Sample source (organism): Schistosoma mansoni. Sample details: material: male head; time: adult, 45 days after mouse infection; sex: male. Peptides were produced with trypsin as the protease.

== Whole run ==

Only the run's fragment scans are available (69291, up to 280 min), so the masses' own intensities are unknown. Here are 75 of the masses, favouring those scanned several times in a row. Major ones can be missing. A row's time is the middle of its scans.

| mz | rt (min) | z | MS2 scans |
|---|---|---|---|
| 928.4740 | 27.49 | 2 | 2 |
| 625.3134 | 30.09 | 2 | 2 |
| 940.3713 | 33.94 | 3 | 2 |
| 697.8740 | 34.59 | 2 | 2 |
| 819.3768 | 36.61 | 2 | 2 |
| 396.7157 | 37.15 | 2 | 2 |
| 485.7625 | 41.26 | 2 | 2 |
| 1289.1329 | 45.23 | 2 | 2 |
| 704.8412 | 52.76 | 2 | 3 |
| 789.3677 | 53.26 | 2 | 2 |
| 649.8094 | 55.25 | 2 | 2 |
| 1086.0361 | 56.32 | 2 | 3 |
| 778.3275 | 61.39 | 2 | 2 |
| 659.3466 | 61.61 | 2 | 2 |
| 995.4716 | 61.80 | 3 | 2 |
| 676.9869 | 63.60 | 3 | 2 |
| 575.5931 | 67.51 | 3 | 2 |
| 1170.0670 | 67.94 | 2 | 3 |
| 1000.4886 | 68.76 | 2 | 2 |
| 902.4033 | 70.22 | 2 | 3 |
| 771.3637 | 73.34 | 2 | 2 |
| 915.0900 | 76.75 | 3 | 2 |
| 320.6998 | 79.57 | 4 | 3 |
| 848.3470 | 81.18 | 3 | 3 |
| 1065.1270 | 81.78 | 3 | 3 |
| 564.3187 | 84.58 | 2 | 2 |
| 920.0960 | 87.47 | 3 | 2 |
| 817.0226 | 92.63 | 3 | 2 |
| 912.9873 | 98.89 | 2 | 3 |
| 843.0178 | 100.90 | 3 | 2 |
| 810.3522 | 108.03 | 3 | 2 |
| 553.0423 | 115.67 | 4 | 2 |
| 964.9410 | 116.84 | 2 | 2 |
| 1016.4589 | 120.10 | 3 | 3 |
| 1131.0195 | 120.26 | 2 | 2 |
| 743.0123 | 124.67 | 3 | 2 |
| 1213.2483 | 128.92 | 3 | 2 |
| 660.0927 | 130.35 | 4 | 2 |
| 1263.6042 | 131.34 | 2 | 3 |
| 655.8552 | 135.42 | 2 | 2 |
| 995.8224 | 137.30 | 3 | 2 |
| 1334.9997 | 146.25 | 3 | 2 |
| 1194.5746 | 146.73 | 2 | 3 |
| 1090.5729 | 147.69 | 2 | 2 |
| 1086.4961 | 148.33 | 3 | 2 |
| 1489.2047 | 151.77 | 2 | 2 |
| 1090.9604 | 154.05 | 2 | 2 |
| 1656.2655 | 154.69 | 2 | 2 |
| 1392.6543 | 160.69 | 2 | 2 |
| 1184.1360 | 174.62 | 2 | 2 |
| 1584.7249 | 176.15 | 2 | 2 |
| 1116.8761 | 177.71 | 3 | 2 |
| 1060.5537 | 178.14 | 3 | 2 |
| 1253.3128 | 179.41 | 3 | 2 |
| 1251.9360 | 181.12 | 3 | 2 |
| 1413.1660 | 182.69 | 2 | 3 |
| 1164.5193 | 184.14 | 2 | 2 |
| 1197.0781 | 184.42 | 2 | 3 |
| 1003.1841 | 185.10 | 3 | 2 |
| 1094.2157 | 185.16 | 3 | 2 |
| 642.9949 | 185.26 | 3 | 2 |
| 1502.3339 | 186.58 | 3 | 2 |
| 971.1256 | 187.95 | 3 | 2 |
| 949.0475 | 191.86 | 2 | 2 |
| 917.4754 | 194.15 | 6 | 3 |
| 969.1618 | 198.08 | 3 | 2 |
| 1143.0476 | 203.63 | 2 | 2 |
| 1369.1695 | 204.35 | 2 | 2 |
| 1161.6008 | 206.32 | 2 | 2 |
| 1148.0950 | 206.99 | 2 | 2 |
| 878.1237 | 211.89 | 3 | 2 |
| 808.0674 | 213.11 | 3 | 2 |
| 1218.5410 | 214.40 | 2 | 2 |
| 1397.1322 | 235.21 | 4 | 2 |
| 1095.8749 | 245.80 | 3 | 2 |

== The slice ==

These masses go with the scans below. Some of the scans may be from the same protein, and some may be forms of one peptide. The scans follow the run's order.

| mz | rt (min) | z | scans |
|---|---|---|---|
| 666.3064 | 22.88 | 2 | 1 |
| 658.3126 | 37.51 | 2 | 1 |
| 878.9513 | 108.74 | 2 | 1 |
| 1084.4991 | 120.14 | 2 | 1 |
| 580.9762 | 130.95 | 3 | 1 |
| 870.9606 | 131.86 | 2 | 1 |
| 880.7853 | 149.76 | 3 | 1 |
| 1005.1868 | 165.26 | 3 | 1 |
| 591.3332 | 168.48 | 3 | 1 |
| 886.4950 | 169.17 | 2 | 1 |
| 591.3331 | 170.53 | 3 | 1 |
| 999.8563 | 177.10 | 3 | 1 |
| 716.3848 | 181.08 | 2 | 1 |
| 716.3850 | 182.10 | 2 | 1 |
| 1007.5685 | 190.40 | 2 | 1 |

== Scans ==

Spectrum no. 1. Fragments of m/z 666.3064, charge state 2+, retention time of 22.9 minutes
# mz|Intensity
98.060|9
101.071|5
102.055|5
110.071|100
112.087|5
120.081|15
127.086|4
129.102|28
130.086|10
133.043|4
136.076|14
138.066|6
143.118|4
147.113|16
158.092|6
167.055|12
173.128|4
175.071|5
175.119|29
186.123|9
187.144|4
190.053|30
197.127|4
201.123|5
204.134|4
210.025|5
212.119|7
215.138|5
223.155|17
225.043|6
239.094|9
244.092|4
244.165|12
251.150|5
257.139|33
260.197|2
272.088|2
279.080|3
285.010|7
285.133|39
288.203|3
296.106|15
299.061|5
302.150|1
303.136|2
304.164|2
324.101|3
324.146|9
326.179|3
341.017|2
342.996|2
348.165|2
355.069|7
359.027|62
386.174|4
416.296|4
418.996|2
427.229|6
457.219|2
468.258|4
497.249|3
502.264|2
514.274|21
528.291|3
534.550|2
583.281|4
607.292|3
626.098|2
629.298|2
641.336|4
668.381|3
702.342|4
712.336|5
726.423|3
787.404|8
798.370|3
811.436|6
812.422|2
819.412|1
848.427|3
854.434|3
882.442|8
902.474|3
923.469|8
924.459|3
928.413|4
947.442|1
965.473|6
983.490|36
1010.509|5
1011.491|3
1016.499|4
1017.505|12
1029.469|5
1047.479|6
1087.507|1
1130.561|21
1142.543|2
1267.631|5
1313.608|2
Top hit: HFTAVM(+15.99)DNGPAR - fairly high, 90%
From: Leucine aminopeptidase (M17 family) (A0A3Q0KDV4)
What each peak is:
* 110.07 = immonium H
* 285.13 = b2+
* 983.49 = y10-CH4SO+
* 257.14 = a2+
* 175.12 = y1+
* 1130.56 = y11-CH4SO+
* 514.27 = y5+
* 120.08 = immonium F
* 882.44 = y9-CH4SO+
* 158.09 = y1-NH3+
* 1047.48 = y10+
* 1029.47 = y10-H2O+
* 112.09 = immonium R-NH3
* 712.34 = y7-CH4SO+
* 326.18 = y3-NH3+
* 497.25 = y5-NH3+
* 629.30 = y6+
* 457.22 = b4+

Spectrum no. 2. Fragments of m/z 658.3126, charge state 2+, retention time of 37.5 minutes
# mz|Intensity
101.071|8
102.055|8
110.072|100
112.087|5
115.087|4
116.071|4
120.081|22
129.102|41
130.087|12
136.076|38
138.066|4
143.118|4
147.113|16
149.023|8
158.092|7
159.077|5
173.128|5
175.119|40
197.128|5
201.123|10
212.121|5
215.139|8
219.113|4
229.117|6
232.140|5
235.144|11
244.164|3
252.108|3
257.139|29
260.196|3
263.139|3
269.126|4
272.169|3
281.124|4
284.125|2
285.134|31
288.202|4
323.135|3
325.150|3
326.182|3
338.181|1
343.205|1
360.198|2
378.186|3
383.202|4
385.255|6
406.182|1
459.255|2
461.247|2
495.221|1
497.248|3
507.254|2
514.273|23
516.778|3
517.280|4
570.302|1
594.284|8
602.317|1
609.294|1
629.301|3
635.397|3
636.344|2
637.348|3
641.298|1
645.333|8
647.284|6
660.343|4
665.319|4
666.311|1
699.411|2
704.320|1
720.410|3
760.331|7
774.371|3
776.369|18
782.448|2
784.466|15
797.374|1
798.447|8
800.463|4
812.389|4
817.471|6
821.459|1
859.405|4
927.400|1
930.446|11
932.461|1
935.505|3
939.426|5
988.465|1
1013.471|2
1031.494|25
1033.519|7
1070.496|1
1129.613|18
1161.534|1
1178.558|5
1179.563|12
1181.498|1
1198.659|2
Relative to scan 1, this peptide measures about 15.99 Da lighter. Recurring here: scan 1's b2+, y1+, y5+ and y6+. Moved by the same mass: scan 1's y10+ to 1031.49.
Top hit: HFTAVMDNGPAR - high, 99%
From: Leucine aminopeptidase (M17 family) (A0A3Q0KDV4)
What each peak is:
* 110.07 = immonium H
* 175.12 = y1+
* 285.13 = b2+
* 257.14 = a2+
* 1031.49 = y10+
* 514.27 = y5+
* 120.08 = immonium F
* 930.45 = y9+
* 158.09 = y1-NH3+
* 760.33 = y7+
* 1178.56 = y11+
* 112.09 = immonium R-NH3
* 859.41 = y8+
* 269.13 = int(NGP)
* 383.20 = y4-NH3+
* 497.25 = y5-NH3+
* 326.18 = y3-NH3+
* 629.30 = y6+
* 1013.47 = y10-H2O+
* 343.21 = y3+
* 1161.53 = y11-NH3+

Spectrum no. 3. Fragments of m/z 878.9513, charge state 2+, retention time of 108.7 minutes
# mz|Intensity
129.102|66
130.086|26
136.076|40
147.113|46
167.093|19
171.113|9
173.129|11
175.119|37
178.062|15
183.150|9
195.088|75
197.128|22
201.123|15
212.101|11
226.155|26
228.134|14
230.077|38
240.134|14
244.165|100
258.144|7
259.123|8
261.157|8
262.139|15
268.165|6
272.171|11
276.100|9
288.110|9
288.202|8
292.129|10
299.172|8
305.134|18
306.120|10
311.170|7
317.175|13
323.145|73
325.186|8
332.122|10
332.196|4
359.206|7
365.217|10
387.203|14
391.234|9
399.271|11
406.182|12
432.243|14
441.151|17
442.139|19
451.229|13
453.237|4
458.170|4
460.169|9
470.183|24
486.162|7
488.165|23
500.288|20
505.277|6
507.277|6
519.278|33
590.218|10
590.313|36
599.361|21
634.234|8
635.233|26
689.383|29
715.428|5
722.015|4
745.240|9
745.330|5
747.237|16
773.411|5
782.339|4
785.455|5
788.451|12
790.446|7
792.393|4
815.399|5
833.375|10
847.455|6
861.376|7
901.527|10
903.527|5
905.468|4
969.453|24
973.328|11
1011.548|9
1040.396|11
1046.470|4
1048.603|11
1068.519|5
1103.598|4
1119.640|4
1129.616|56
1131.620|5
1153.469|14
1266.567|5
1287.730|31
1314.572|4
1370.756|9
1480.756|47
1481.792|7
Top hit: GHQM(+15.99)PAAFLVVASGLDK - high, 99%
From: Leucine aminopeptidase (M17 family) (A0A3Q0KDV4)
What each peak is:
* 195.09 = b2+
* 323.15 = b3+
* 129.10 = y1-H2O+
* 147.11 = y1+
* 590.31 = y6+
* 519.28 = y5+
* 1287.73 = y13+
* 689.38 = y7+
* 130.09 = y1-NH3+
* 969.45 = b9+
* 470.18 = b4+
* 500.29 = int(PAAFL)
* 167.09 = a2+
* 305.13 = b3-H2O+
* 262.14 = y2+
* 387.20 = int(PAAF)
* 432.24 = y4+
* 240.13 = int(PAA)
* 788.45 = y8+
* 406.18 = b4-CH4SO+
* 1048.60 = y10+
* 901.53 = y9+
* 306.12 = b3-NH3+
* 258.14 = int(VAS)
* 1068.52 = b10+
* 773.41 = y15-NH3++
* 1103.60 = b11-CH4SO+
* 1119.64 = y11+
* 905.47 = b9-CH4SO+
* 332.20 = int(AFL)

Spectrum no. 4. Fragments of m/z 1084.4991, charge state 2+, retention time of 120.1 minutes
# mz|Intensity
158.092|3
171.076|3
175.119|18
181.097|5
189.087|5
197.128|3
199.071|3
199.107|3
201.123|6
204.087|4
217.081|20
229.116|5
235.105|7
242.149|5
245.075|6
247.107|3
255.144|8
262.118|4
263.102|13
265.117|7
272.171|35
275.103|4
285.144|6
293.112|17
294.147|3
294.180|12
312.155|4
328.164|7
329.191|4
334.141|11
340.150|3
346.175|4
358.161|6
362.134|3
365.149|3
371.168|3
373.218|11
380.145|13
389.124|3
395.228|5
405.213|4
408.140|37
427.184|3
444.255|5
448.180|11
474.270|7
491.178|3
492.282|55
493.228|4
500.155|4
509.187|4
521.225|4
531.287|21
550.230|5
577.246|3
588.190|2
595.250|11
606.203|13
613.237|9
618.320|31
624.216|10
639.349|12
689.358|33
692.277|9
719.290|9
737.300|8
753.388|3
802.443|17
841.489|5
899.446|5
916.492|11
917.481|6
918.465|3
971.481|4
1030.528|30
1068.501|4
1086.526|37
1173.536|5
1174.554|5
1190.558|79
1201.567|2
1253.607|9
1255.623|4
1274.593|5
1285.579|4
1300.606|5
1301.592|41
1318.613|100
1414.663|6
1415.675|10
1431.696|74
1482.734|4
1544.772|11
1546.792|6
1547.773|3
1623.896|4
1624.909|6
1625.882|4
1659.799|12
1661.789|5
Top hit: SEYEDLLQC(+57.02)NNLASSATPR - high, 99%
From: Leucine aminopeptidase (M17 family) (A0A3Q0KDV4)
What each peak is:
* 1318.61 = y12+
* 1190.56 = y11+
* 1431.70 = y13+
* 1301.59 = y12-NH3+
* 408.14 = int(YED)
* 272.17 = y2+
* 689.36 = y7+
* 618.32 = y6+
* 1030.53 = y10+
* 531.29 = y5+
* 217.08 = b2+
* 175.12 = y1+
* 802.44 = y8+
* 293.11 = int(EY)
* 606.20 = b5-H2O+
* 380.15 = b3+
* 1659.80 = y15+
* 1544.77 = y14+
* 916.49 = y9+
* 373.22 = y3+
* 624.22 = b5+
* 1415.68 = y13-NH3+ isotope
* 719.29 = b6-H2O+
* 255.14 = y2-NH3+
* 737.30 = b6+
* 265.12 = int(EY-CO)
* 201.12 = int(DL-CO)
* 245.08 = int(ED)
* 358.16 = int(EDL)
* 1414.66 = y13-NH3+
* 229.12 = int(DL)
* 444.26 = y4+
* 181.10 = int(TP-H2O)
* 1300.61 = y12-H2O+
* 242.15 = int(LQ)
* 1173.54 = y11-NH3+
* 899.45 = y9-NH3+
* 189.09 = a2+
* 509.19 = b4+
* 521.23 = int(YEDL)
* 275.10 = int(EY-H2O)
* 199.11 = int(TP)
* 362.13 = b3-H2O+
* 199.07 = b2-H2O+
* 389.12 = int(C(+57.02)NN)
* 491.18 = b4-H2O+
* 340.15 = int(EDL-H2O)
* 158.09 = y1-NH3+

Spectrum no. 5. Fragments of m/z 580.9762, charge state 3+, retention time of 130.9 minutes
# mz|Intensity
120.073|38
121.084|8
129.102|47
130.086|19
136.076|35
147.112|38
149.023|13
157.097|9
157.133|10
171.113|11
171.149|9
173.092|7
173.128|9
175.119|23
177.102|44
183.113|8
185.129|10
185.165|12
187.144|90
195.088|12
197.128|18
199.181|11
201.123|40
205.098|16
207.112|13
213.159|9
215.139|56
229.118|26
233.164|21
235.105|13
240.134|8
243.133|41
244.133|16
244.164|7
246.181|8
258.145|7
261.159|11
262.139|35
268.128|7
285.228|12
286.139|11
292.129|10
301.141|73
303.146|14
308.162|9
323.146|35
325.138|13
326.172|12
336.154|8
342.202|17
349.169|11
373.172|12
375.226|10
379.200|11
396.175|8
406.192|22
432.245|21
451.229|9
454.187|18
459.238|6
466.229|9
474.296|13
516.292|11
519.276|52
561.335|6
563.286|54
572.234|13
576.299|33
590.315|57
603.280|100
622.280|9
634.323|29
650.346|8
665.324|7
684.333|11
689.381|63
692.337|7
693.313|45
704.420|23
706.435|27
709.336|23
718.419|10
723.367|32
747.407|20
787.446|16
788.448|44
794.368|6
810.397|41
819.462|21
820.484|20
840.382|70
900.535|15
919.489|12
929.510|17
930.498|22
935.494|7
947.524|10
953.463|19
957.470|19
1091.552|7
Against scan 3, this peptide measures about 15.98 Da lighter. The peaks in common include that scan's b3+, y1+, y2+, y4+, y5+, y6+, y7+ and y8+. Shifted by that mass: scan 3's b9+ to 953.46.
Top hit: GHQMPAAFLVVASGLDK - high, 99%
From: Leucine aminopeptidase (M17 family) (A0A3Q0KDV4)
What each peak is:
* 840.38 = b8+
* 689.38 = y7+
* 590.32 = y6+
* 519.28 = y5+
* 129.10 = y1-H2O+
* 693.31 = b7+
* 788.45 = y8+
* 147.11 = y1+
* 262.14 = y2+
* 323.15 = b3+
* 576.30 = b11++
* 432.25 = y4+
* 953.46 = b9+
* 130.09 = y1-NH3+
* 454.19 = b4+
* 373.17 = int(SGLD)
* 195.09 = b2+
* 516.29 = y10-NH3++
* 286.14 = int(GLD)
* 375.23 = y3+
* 622.28 = b6+
* 240.13 = int(PAA)
* 258.15 = int(VAS)

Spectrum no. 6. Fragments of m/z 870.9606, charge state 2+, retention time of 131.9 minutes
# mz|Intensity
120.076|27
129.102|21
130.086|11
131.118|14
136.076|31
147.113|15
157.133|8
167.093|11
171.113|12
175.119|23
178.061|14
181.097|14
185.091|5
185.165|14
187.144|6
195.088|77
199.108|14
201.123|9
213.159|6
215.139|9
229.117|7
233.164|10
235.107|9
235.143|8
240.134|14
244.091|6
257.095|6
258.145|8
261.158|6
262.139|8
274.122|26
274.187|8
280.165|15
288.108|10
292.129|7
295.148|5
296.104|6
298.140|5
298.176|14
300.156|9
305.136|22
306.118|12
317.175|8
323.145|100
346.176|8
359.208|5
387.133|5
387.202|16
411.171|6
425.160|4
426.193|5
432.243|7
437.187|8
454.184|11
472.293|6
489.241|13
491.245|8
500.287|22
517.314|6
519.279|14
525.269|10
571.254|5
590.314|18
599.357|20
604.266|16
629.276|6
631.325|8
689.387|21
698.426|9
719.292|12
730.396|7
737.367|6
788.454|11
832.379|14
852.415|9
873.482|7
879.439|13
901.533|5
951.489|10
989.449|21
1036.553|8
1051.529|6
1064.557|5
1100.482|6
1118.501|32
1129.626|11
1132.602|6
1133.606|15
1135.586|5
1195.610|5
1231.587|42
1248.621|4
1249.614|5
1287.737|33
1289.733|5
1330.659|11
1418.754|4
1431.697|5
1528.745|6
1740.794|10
Same neutral mass as scan 5, at another charge. The peaks in common include scan 5's b4+, y1+, y2+, y4+, y5+, y6+, y7+ and y8+.
Top hit: GHQMPAAFLVVASGLDK - high, 99%
From: Leucine aminopeptidase (M17 family) (A0A3Q0KDV4)
What each peak is:
* 323.15 = b3+
* 195.09 = b2+
* 1287.74 = y13+
* 500.29 = int(PAAFL)
* 305.14 = b3-H2O+
* 129.10 = y1-H2O+
* 689.39 = y7+
* 599.36 = int(PAAFLV)
* 590.31 = y6+
* 387.20 = int(PAAF)
* 604.27 = b6-H2O+
* 147.11 = y1+
* 1133.61 = b11-H2O+
* 240.13 = int(PAA)
* 519.28 = y5+
* 306.12 = b3-NH3+
* 130.09 = y1-NH3+
* 167.09 = a2+
* 788.45 = y8+
* 454.18 = b4+
* 262.14 = y2+
* 258.15 = int(VAS)
* 432.24 = y4+
* 295.15 = a3+
* 901.53 = y9+
* 426.19 = a4+
* 1418.75 = y14+

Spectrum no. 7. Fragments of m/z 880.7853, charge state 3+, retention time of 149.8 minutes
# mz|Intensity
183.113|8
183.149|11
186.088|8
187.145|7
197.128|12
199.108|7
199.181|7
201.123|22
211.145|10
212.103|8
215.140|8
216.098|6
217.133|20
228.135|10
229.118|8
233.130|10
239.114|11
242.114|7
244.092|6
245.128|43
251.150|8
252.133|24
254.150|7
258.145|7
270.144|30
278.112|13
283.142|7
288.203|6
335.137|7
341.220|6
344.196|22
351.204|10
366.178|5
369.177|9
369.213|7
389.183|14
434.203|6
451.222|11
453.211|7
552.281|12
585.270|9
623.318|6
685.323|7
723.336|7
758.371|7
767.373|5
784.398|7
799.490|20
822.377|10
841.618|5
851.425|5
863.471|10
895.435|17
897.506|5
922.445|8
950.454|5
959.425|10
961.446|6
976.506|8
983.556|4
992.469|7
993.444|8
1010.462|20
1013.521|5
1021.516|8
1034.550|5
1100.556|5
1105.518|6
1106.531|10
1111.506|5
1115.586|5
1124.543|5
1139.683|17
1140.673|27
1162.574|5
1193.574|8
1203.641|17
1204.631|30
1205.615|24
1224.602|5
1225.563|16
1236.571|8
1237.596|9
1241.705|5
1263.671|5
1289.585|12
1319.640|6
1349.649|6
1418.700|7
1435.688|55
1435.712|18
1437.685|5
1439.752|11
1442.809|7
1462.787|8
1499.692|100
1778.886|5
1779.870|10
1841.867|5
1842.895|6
Top hit: THVDVAGSAGDINVTPTAAPLLM(+15.99)FAR - fairly high, 85%
From: Leucine aminopeptidase (M17 family) (A0A3Q0KDV4)
What each peak is:
* 799.49 = y7-CH4SO+
* 1010.46 = b11+
* 895.44 = b10+
* 1203.64 = y11+
* 552.28 = b5+
* 239.11 = b2+
* 863.47 = y7+
* 1237.60 = b13+
* 453.21 = b4+
* 623.32 = b6+
* 1319.64 = b14-NH3+
* 1105.52 = b12-H2O+
* 767.37 = b8+
* 1224.60 = b25-H2O++
* 1115.59 = b23-H2O++
* 1437.69 = b15+

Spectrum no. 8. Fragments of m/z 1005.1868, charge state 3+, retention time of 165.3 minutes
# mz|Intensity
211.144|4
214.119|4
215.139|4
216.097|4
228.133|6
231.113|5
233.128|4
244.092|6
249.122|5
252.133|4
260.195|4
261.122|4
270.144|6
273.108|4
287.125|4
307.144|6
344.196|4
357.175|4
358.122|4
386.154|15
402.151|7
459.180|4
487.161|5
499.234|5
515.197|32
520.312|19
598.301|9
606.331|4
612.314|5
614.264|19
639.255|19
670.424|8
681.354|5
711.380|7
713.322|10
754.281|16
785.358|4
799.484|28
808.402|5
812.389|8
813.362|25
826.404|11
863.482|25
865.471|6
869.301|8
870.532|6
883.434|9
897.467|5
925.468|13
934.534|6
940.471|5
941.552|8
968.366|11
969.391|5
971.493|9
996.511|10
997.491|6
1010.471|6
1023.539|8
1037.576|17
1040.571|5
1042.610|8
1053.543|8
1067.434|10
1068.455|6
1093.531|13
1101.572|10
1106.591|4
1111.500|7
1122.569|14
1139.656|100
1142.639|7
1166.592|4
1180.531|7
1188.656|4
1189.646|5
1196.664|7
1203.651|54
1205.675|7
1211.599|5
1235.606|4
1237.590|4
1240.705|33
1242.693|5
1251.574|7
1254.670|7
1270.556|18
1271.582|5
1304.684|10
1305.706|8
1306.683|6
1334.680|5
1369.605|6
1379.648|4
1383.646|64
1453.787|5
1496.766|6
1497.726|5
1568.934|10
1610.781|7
Compared with scan 7, this peptide measures about 373.20 Da heavier. Recurring here: that scan's y7+ and y11+. Moved by the same mass: scan 7's b2+ to 612.31 (b5+ here), b4+ to 826.40 (b7+ here), b5+ to 925.47 (b8+ here), b6+ to 996.51 (b9+ here), b11+ to 1383.65 (b14+ here).
Top hit: IPYTHVDVAGSAGDINVTPTAAPLLM(+15.99)FAR - high, 99%
From: Leucine aminopeptidase (M17 family) (A0A3Q0KDV4)
What each peak is:
* 1139.66 = y11-CH4SO+
* 1383.65 = b14+
* 1203.65 = y11+
* 1240.71 = y12-CH4SO+
* 799.48 = y7-CH4SO+
* 863.48 = y7+
* 1122.57 = b11-H2O+
* 925.47 = b8+
* 826.40 = b7+
* 996.51 = b9+
* 713.32 = int(PYTHVD)
* 1304.68 = y12+
* 598.30 = int(PYTHV)
* 941.55 = y9-CH4SO+
* 1053.54 = b10+
* 711.38 = b6+
* 1610.78 = b16+
* 270.14 = int(PTA)
* 228.13 = int(VAG)
* 244.09 = int(AGD)
* 934.53 = y8+
* 612.31 = b5+
* 808.40 = b7-H2O+
* 1211.60 = b12+
* 216.10 = int(AGS)
* 211.14 = b2+
* 252.13 = int(PTA-H2O)
* 1106.59 = y10+
* 357.18 = int(AGDI)

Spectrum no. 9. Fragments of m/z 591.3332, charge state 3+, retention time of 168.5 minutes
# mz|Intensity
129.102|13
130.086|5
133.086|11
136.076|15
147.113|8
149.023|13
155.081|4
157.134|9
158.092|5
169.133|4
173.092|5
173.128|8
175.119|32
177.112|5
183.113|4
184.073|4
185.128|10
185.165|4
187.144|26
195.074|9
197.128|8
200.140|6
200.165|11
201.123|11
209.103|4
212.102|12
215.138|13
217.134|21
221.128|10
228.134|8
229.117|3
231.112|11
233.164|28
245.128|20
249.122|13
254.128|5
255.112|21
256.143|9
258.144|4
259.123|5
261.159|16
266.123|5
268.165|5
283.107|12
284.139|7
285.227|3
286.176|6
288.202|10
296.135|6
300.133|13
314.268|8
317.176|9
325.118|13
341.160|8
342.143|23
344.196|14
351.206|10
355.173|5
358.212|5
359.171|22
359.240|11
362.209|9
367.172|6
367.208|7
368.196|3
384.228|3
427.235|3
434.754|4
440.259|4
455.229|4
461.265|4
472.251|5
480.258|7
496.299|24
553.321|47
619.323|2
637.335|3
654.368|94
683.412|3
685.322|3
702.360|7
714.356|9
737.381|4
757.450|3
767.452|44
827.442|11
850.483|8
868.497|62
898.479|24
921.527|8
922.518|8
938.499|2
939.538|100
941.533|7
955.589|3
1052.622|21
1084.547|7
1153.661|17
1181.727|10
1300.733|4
Top hit: NPFIFTIATLTGHAIR - high, 99%
From: Leucine aminopeptidase (M17 family) (A0A3Q0KDV4)
What each peak is:
* 939.54 = y9+
* 654.37 = y6+
* 868.50 = y8+
* 553.32 = y5+
* 767.45 = y7+
* 175.12 = y1+
* 233.16 = int(FI-CO)
* 187.14 = int(TI-CO)
* 496.30 = y4+
* 342.14 = b3-NH3+
* 359.17 = b3+
* 217.13 = int(PF-CO)
* 1052.62 = y10+
* 245.13 = int(PF)
* 1153.66 = y11+
* 261.16 = int(FI)
* 344.20 = int(IFT-H2O)
* 215.14 = int(TI)
* 249.12 = int(FT)
* 212.10 = b2+
* 231.11 = int(FT-H2O)
* 359.24 = y3+
* 185.13 = int(IA)
* 221.13 = int(FT-CO)
* 288.20 = y2+
* 362.21 = int(IFT)
* 157.13 = int(IA-CO)
* 195.07 = b2-NH3+
* 197.13 = int(TI-H2O)
* 921.53 = y9-H2O+
* 341.16 = b3-H2O+
* 850.48 = y8-H2O+
* 922.52 = y9-NH3+
* 702.36 = b6-H2O+
* 286.18 = int(TIA)
* 367.17 = int(TGHA)
* 296.14 = int(TGH)
* 358.21 = int(PFI)
* 266.12 = int(GHA)
* 158.09 = y1-NH3+
* 173.09 = int(AT)
* 268.17 = int(TIA-H2O)
* 472.25 = b4+
* 1300.73 = y12+
* 434.75 = y8++
* 155.08 = int(AT-H2O)
* 461.27 = y9-H2O++
* 455.23 = b4-NH3+
* 209.10 = int(HA)
* 384.23 = y7++
* 637.34 = y6-NH3+
* 619.32 = b5+

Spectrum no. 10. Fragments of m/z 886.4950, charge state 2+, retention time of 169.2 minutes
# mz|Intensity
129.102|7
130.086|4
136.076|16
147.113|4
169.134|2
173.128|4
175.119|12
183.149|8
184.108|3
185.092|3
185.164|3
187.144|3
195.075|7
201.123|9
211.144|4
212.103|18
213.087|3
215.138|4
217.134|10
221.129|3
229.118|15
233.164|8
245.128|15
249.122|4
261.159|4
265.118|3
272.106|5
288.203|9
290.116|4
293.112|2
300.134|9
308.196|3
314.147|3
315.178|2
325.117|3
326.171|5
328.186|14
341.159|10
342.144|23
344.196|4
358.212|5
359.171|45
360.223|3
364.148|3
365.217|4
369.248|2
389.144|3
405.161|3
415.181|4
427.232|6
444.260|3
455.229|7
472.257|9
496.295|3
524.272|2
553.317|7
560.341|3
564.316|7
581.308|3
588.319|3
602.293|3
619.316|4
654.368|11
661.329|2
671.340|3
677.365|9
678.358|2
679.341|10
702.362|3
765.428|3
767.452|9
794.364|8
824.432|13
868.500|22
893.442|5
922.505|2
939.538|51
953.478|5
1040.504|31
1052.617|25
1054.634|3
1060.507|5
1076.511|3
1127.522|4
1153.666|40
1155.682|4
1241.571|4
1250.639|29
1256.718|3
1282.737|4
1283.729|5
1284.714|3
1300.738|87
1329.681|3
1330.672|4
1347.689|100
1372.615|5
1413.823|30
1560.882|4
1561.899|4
Same neutral mass as scan 9, in a different charge state. The peaks in common include scan 9's y5+, y6+, y7+, y8+, y9+, y10+, y11+ and y12+.
Top hit: NPFIFTIATLTGHAIR - high, 99%
From: Leucine aminopeptidase (M17 family) (A0A3Q0KDV4)
What each peak is:
* 1300.74 = y12+
* 939.54 = y9+
* 359.17 = b3+
* 1153.67 = y11+
* 1413.82 = y13+
* 1052.62 = y10+
* 342.14 = b3-NH3+
* 868.50 = y8+
* 212.10 = b2+
* 245.13 = int(PF)
* 175.12 = y1+
* 654.37 = y6+
* 217.13 = int(PF-CO)
* 341.16 = b3-H2O+
* 472.26 = b4+
* 767.45 = y7+
* 288.20 = y2+
* 233.16 = int(FI-CO)
* 553.32 = y5+
* 195.08 = b2-NH3+
* 455.23 = b4-NH3+
* 358.21 = int(PFI)
* 261.16 = int(FI)
* 215.14 = int(TI)
* 1560.88 = y14+
* 249.12 = int(FT)
* 1282.74 = y12-H2O+
* 619.32 = b5+
* 187.14 = int(TI-CO)
* 184.11 = a2+
* 702.36 = b6-H2O+
* 602.29 = b5-NH3+
* 221.13 = int(FT-CO)
* 496.30 = y4+
* 444.26 = a4+
* 922.51 = y9-NH3+

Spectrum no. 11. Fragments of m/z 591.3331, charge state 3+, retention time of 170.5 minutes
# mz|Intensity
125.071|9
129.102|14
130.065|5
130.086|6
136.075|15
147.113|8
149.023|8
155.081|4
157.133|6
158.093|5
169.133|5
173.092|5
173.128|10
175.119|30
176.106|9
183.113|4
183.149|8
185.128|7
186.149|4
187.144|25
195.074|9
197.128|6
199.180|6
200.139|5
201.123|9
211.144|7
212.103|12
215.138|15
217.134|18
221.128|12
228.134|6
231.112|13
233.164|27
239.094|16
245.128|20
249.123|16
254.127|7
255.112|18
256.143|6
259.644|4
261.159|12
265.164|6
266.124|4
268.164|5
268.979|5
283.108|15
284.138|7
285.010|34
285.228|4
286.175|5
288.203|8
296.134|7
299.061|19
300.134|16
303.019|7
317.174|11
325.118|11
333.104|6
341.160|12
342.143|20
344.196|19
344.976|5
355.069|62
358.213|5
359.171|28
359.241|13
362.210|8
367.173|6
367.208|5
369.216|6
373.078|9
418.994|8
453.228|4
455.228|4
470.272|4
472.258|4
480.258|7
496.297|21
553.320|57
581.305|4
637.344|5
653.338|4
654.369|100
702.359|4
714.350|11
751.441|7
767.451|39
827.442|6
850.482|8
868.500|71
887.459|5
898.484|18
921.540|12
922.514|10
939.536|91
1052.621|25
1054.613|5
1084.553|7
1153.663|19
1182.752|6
Same precursor as scan 9, but 2 min later. The peaks in common include scan 9's y4+, y5+, y6+, y7+, y8+, y9+, y10+ and y11+.
Top hit: NPFIFTIATLTGHAIR - high, 99%
From: Leucine aminopeptidase (M17 family) (A0A3Q0KDV4)
What each peak is:
* 654.37 = y6+
* 939.54 = y9+
* 868.50 = y8+
* 553.32 = y5+
* 767.45 = y7+
* 175.12 = y1+
* 359.17 = b3+
* 233.16 = int(FI-CO)
* 1052.62 = y10+
* 187.14 = int(TI-CO)
* 496.30 = y4+
* 342.14 = b3-NH3+
* 245.13 = int(PF)
* 1153.66 = y11+
* 344.20 = int(IFT-H2O)
* 217.13 = int(PF-CO)
* 249.12 = int(FT)
* 215.14 = int(TI)
* 231.11 = int(FT-H2O)
* 359.24 = y3+
* 341.16 = b3-H2O+
* 261.16 = int(FI)
* 221.13 = int(FT-CO)
* 212.10 = b2+
* 922.51 = y9-NH3+
* 195.07 = b2-NH3+
* 288.20 = y2+
* 362.21 = int(IFT)
* 850.48 = y8-H2O+
* 296.13 = int(TGH)
* 185.13 = int(IA)
* 157.13 = int(IA-CO)
* 367.17 = int(TGHA)
* 197.13 = int(TI-H2O)
* 358.21 = int(PFI)
* 286.18 = int(TIA)
* 173.09 = int(AT)
* 887.46 = b8-NH3+
* 268.16 = int(TIA-H2O)
* 158.09 = y1-NH3+
* 637.34 = y6-NH3+
* 266.12 = int(GHA)
* 155.08 = int(AT-H2O)
* 702.36 = b6-H2O+
* 472.26 = b4+
* 455.23 = b4-NH3+
* 470.27 = y9++

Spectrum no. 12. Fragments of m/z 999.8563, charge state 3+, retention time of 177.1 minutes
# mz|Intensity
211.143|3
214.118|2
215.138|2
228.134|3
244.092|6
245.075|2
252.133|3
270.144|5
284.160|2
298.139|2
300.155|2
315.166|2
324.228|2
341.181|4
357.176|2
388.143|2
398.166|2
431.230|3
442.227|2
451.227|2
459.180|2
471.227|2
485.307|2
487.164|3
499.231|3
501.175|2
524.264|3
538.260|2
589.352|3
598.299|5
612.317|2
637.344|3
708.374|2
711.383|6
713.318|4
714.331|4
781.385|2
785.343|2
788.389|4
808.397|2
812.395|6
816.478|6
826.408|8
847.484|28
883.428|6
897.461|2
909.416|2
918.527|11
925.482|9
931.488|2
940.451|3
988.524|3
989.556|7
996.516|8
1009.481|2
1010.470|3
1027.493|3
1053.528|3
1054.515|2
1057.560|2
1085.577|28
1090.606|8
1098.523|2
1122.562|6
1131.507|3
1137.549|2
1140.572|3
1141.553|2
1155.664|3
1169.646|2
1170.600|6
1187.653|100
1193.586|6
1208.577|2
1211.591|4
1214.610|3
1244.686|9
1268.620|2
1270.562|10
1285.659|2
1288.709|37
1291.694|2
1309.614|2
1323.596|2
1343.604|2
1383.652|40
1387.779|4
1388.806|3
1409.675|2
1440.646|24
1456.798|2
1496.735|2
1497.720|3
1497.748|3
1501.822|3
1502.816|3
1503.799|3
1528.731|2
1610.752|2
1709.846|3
Against scan 8, the neutral mass is about 15.99 Da lighter. The peaks in common include scan 8's b6+, b7+, b8+, b9+, b10+, b12+, b14+ and b16+. Shifted by that mass: that scan's y7+ to 847.48, y8+ to 918.53, y10+ to 1090.61, y11+ to 1187.65, y12+ to 1288.71.
Top hit: IPYTHVDVAGSAGDINVTPTAAPLLMFAR - high, 99%
From: Leucine aminopeptidase (M17 family) (A0A3Q0KDV4)
What each peak is:
* 1187.65 = y11+
* 1383.65 = b14+
* 1288.71 = y12+
* 847.48 = y7+
* 918.53 = y8+
* 925.48 = b8+
* 1090.61 = y10+
* 826.41 = b7+
* 996.52 = b9+
* 989.56 = y9+
* 1122.56 = b11-H2O+
* 1193.59 = b12-H2O+
* 711.38 = b6+
* 244.09 = int(AGD)
* 270.14 = int(PTA)
* 598.30 = int(PYTHV)
* 1211.59 = b12+
* 341.18 = int(PTAA)
* 1387.78 = y13+
* 228.13 = int(IN)
* 1502.82 = y14+ isotope
* 499.23 = int(PYTH)
* 1501.82 = y14+
* 1053.53 = b10+
* 1709.85 = b17+
* 637.34 = y5+
* 524.26 = y4+
* 1140.57 = b11+
* 252.13 = int(PTA-H2O)
* 1497.75 = b15+ isotope
* 211.14 = b2+
* 612.32 = b5+
* 324.23 = int(PLL)
* 1169.65 = y11-H2O+
* 451.23 = int(HVDV)
* 808.40 = b7-H2O+
* 1268.62 = b13+
* 1610.75 = b16+
* 357.18 = int(AGDI)
* 214.12 = int(NV)
* 1496.74 = b15+
* 300.16 = int(TPT)
* 442.23 = int(DINV)
* 315.17 = int(NVT)

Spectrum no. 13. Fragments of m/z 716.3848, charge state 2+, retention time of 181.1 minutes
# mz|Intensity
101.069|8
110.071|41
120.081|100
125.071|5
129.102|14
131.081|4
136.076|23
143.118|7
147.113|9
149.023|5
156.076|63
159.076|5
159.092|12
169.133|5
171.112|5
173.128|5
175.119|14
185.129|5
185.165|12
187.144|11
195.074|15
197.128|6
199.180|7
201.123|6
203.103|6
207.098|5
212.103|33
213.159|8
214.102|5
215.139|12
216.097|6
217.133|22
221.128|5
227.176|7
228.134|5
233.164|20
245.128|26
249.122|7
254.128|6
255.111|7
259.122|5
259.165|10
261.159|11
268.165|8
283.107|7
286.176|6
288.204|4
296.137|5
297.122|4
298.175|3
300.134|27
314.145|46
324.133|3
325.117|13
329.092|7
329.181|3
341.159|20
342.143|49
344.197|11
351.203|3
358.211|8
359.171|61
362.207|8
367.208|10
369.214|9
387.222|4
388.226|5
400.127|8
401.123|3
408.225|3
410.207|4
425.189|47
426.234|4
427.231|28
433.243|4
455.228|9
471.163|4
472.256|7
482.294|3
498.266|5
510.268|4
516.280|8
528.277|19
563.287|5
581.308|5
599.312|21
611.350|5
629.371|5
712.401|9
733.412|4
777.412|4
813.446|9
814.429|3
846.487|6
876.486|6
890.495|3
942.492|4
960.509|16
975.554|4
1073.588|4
Relative to scan 10, this peptide measures about 340.22 Da lighter. The peaks in common include scan 10's b2+, b3+ and b4+. Moved by the same mass: scan 10's y4+ to 156.08 (y1+ here), y6+ to 314.15 (y3+ here), y7+ to 427.23 (y4+ here), y8+ to 528.28 (y5+ here), y9+ to 599.31 (y6+ here).
Top hit: NPFIFTIATLTGH - high, 99%
From: Leucine aminopeptidase (M17 family) (A0A3Q0KDV4)
What each peak is:
* 120.08 = immonium F
* 156.08 = y1+
* 359.17 = b3+
* 342.14 = b3-NH3+
* 314.15 = y3+
* 110.07 = immonium H
* 212.10 = b2+
* 427.23 = y4+
* 245.13 = int(PF)
* 217.13 = int(PF-CO)
* 599.31 = y6+
* 341.16 = b3-H2O+
* 233.16 = int(FI-CO)
* 528.28 = y5+
* 960.51 = y9+
* 195.07 = b2-NH3+
* 215.14 = int(TI)
* 344.20 = int(IFT-H2O)
* 261.16 = int(FI)
* 187.14 = int(TI-CO)
* 712.40 = y7+
* 813.45 = y8+
* 455.23 = b4-NH3+
* 358.21 = int(PFI)
* 268.17 = int(TIA-H2O)
* 362.21 = int(IFT)
* 249.12 = int(FT)
* 472.26 = b4+
* 286.18 = int(TIA)
* 197.13 = int(TI-H2O)
* 581.31 = y6-H2O+
* 296.14 = y3-H2O+
* 185.13 = int(IA)
* 221.13 = int(FT-CO)
* 159.08 = int(TG)
* 1073.59 = y10+
* 510.27 = y5-H2O+
* 131.08 = int(TG-CO)
* 942.49 = y9-H2O+
* 433.24 = int(FTIA)
* 387.22 = int(TIAT)
* 408.23 = int(FIF)

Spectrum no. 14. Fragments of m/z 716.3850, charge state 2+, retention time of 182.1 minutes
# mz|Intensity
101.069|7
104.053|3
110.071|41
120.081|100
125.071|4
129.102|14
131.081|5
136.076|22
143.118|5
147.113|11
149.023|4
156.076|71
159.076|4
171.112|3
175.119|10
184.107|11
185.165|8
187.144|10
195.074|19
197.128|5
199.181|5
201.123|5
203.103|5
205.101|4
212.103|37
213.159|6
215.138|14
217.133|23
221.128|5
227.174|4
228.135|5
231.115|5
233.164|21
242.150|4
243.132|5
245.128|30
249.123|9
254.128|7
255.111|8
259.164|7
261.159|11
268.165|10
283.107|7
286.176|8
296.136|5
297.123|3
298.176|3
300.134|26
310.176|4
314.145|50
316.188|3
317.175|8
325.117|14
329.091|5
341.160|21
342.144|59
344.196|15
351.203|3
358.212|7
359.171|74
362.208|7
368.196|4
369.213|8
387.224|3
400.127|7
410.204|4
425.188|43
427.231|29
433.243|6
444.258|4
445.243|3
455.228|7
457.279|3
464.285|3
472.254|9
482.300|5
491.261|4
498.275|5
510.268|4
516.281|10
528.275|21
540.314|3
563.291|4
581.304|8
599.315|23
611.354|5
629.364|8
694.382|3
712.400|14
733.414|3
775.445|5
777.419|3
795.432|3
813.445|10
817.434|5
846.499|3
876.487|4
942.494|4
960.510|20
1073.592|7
Same precursor as scan 13. Shared peaks include scan 13's y3+, y4+, y5+, y6+, y7+, y8+, y9+ and y10+.
Top hit: NPFIFTIATLTGH - high, 99%
From: Leucine aminopeptidase (M17 family) (A0A3Q0KDV4)
What each peak is:
* 120.08 = immonium F
* 359.17 = b3+
* 156.08 = y1+
* 342.14 = b3-NH3+
* 314.15 = y3+
* 110.07 = immonium H
* 212.10 = b2+
* 245.13 = int(PF)
* 427.23 = y4+
* 599.32 = y6+
* 217.13 = int(PF-CO)
* 233.16 = int(FI-CO)
* 341.16 = b3-H2O+
* 528.28 = y5+
* 960.51 = y9+
* 195.07 = b2-NH3+
* 344.20 = int(IFT-H2O)
* 215.14 = int(TI)
* 712.40 = y7+
* 261.16 = int(FI)
* 184.11 = a2+
* 813.45 = y8+
* 268.17 = int(TIA-H2O)
* 187.14 = int(TI-CO)
* 472.25 = b4+
* 249.12 = int(FT)
* 286.18 = int(TIA)
* 581.30 = y6-H2O+
* 455.23 = b4-NH3+
* 362.21 = int(IFT)
* 1073.59 = y10+
* 358.21 = int(PFI)
* 433.24 = int(FTIA)
* 296.14 = y3-H2O+
* 131.08 = int(TG-CO)
* 197.13 = int(TI-H2O)
* 221.13 = int(FT-CO)
* 942.49 = y9-H2O+
* 159.08 = int(TG)
* 510.27 = y5-H2O+
* 444.26 = a4+
* 795.43 = y8-H2O+
* 298.18 = int(TLT-H2O)
* 387.22 = int(TIAT)
* 316.19 = int(TLT)
* 694.38 = y7-H2O+

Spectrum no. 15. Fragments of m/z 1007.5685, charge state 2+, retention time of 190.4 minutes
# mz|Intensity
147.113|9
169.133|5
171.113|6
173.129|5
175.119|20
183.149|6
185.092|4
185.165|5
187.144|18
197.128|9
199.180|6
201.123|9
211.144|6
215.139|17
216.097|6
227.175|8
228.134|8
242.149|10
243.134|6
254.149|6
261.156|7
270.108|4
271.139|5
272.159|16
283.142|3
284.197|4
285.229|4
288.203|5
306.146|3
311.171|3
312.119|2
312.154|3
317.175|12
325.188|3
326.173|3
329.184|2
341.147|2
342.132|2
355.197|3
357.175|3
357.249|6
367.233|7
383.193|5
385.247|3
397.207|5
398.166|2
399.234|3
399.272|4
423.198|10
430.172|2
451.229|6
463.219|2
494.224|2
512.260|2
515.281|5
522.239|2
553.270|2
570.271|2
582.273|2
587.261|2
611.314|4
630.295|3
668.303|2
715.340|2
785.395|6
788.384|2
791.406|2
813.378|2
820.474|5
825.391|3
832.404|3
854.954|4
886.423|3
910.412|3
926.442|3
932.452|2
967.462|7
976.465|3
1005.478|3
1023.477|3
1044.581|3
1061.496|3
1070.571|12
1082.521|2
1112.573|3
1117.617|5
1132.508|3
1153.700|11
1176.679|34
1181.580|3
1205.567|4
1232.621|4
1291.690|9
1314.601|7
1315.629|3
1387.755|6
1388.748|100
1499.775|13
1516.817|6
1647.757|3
Top hit: TIGLLQPDGISVSAGLAFVR - fairly high, 90%
From: Leucine aminopeptidase (M17 family) (A0A3Q0KDV4)
What each peak is:
* 1388.75 = y14+
* 1176.68 = y12+
* 175.12 = y1+
* 187.14 = a2+
* 215.14 = b2+
* 272.16 = b3+
* 1499.78 = y15-NH3+
* 242.15 = int(LQ)
* 197.13 = b2-H2O+
* 201.12 = int(IS)
* 1291.69 = y13+
* 227.18 = int(LL)
* 367.23 = b4-H2O+
* 199.18 = int(LL-CO)
* 216.10 = int(SAG)
* 1516.82 = y15+
* 171.11 = int(IG)
* 254.15 = b3-H2O+
* 357.25 = a4+
* 173.13 = int(IS-CO)
* 383.19 = int(PDGI)
* 820.47 = y8+
* 284.20 = int(IGL)
* 270.11 = int(PDG)
* 385.25 = b4+
* 341.15 = int(QPD)
* 398.17 = int(QPDG)
* 329.18 = int(SAGL)

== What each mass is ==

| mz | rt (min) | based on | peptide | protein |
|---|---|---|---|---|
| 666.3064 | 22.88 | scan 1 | HFTAVM(+15.99)DNGPAR | Leucine aminopeptidase (M17 family) (A0A3Q0KDV4) |
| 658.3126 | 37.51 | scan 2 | HFTAVMDNGPAR | Leucine aminopeptidase (M17 family) (A0A3Q0KDV4) |
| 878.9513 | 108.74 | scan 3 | GHQM(+15.99)PAAFLVVASGLDK | Leucine aminopeptidase (M17 family) (A0A3Q0KDV4) |
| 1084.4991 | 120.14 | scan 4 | SEYEDLLQC(+57.02)NNLASSATPR | Leucine aminopeptidase (M17 family) (A0A3Q0KDV4) |
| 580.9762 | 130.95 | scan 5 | GHQMPAAFLVVASGLDK | Leucine aminopeptidase (M17 family) (A0A3Q0KDV4) |
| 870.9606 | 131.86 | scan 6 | GHQMPAAFLVVASGLDK | Leucine aminopeptidase (M17 family) (A0A3Q0KDV4) |
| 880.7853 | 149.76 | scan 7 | THVDVAGSAGDINVTPTAAPLLM(+15.99)FAR | Leucine aminopeptidase (M17 family) (A0A3Q0KDV4) |
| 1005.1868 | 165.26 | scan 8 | IPYTHVDVAGSAGDINVTPTAAPLLM(+15.99)FAR | Leucine aminopeptidase (M17 family) (A0A3Q0KDV4) |
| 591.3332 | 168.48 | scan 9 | NPFIFTIATLTGHAIR | Leucine aminopeptidase (M17 family) (A0A3Q0KDV4) |
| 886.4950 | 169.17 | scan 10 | NPFIFTIATLTGHAIR | Leucine aminopeptidase (M17 family) (A0A3Q0KDV4) |
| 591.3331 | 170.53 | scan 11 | NPFIFTIATLTGHAIR | Leucine aminopeptidase (M17 family) (A0A3Q0KDV4) |
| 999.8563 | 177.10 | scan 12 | IPYTHVDVAGSAGDINVTPTAAPLLMFAR | Leucine aminopeptidase (M17 family) (A0A3Q0KDV4) |
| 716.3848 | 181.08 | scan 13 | NPFIFTIATLTGH | Leucine aminopeptidase (M17 family) (A0A3Q0KDV4) |
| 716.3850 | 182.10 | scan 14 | NPFIFTIATLTGH | Leucine aminopeptidase (M17 family) (A0A3Q0KDV4) |
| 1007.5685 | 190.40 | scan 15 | TIGLLQPDGISVSAGLAFVR | Leucine aminopeptidase (M17 family) (A0A3Q0KDV4) |

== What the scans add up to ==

- Scans 1, 2, 3, 4, 5, 6, 7, 8, 9, 10, 11, 12, 13, 14 and 15: 8 peptides of Leucine aminopeptidase (M17 family) (A0A3Q0KDV4). These scans cover residues 305-324, 375-390, 394-405, 441-476 and 485-513 of its 523 residues.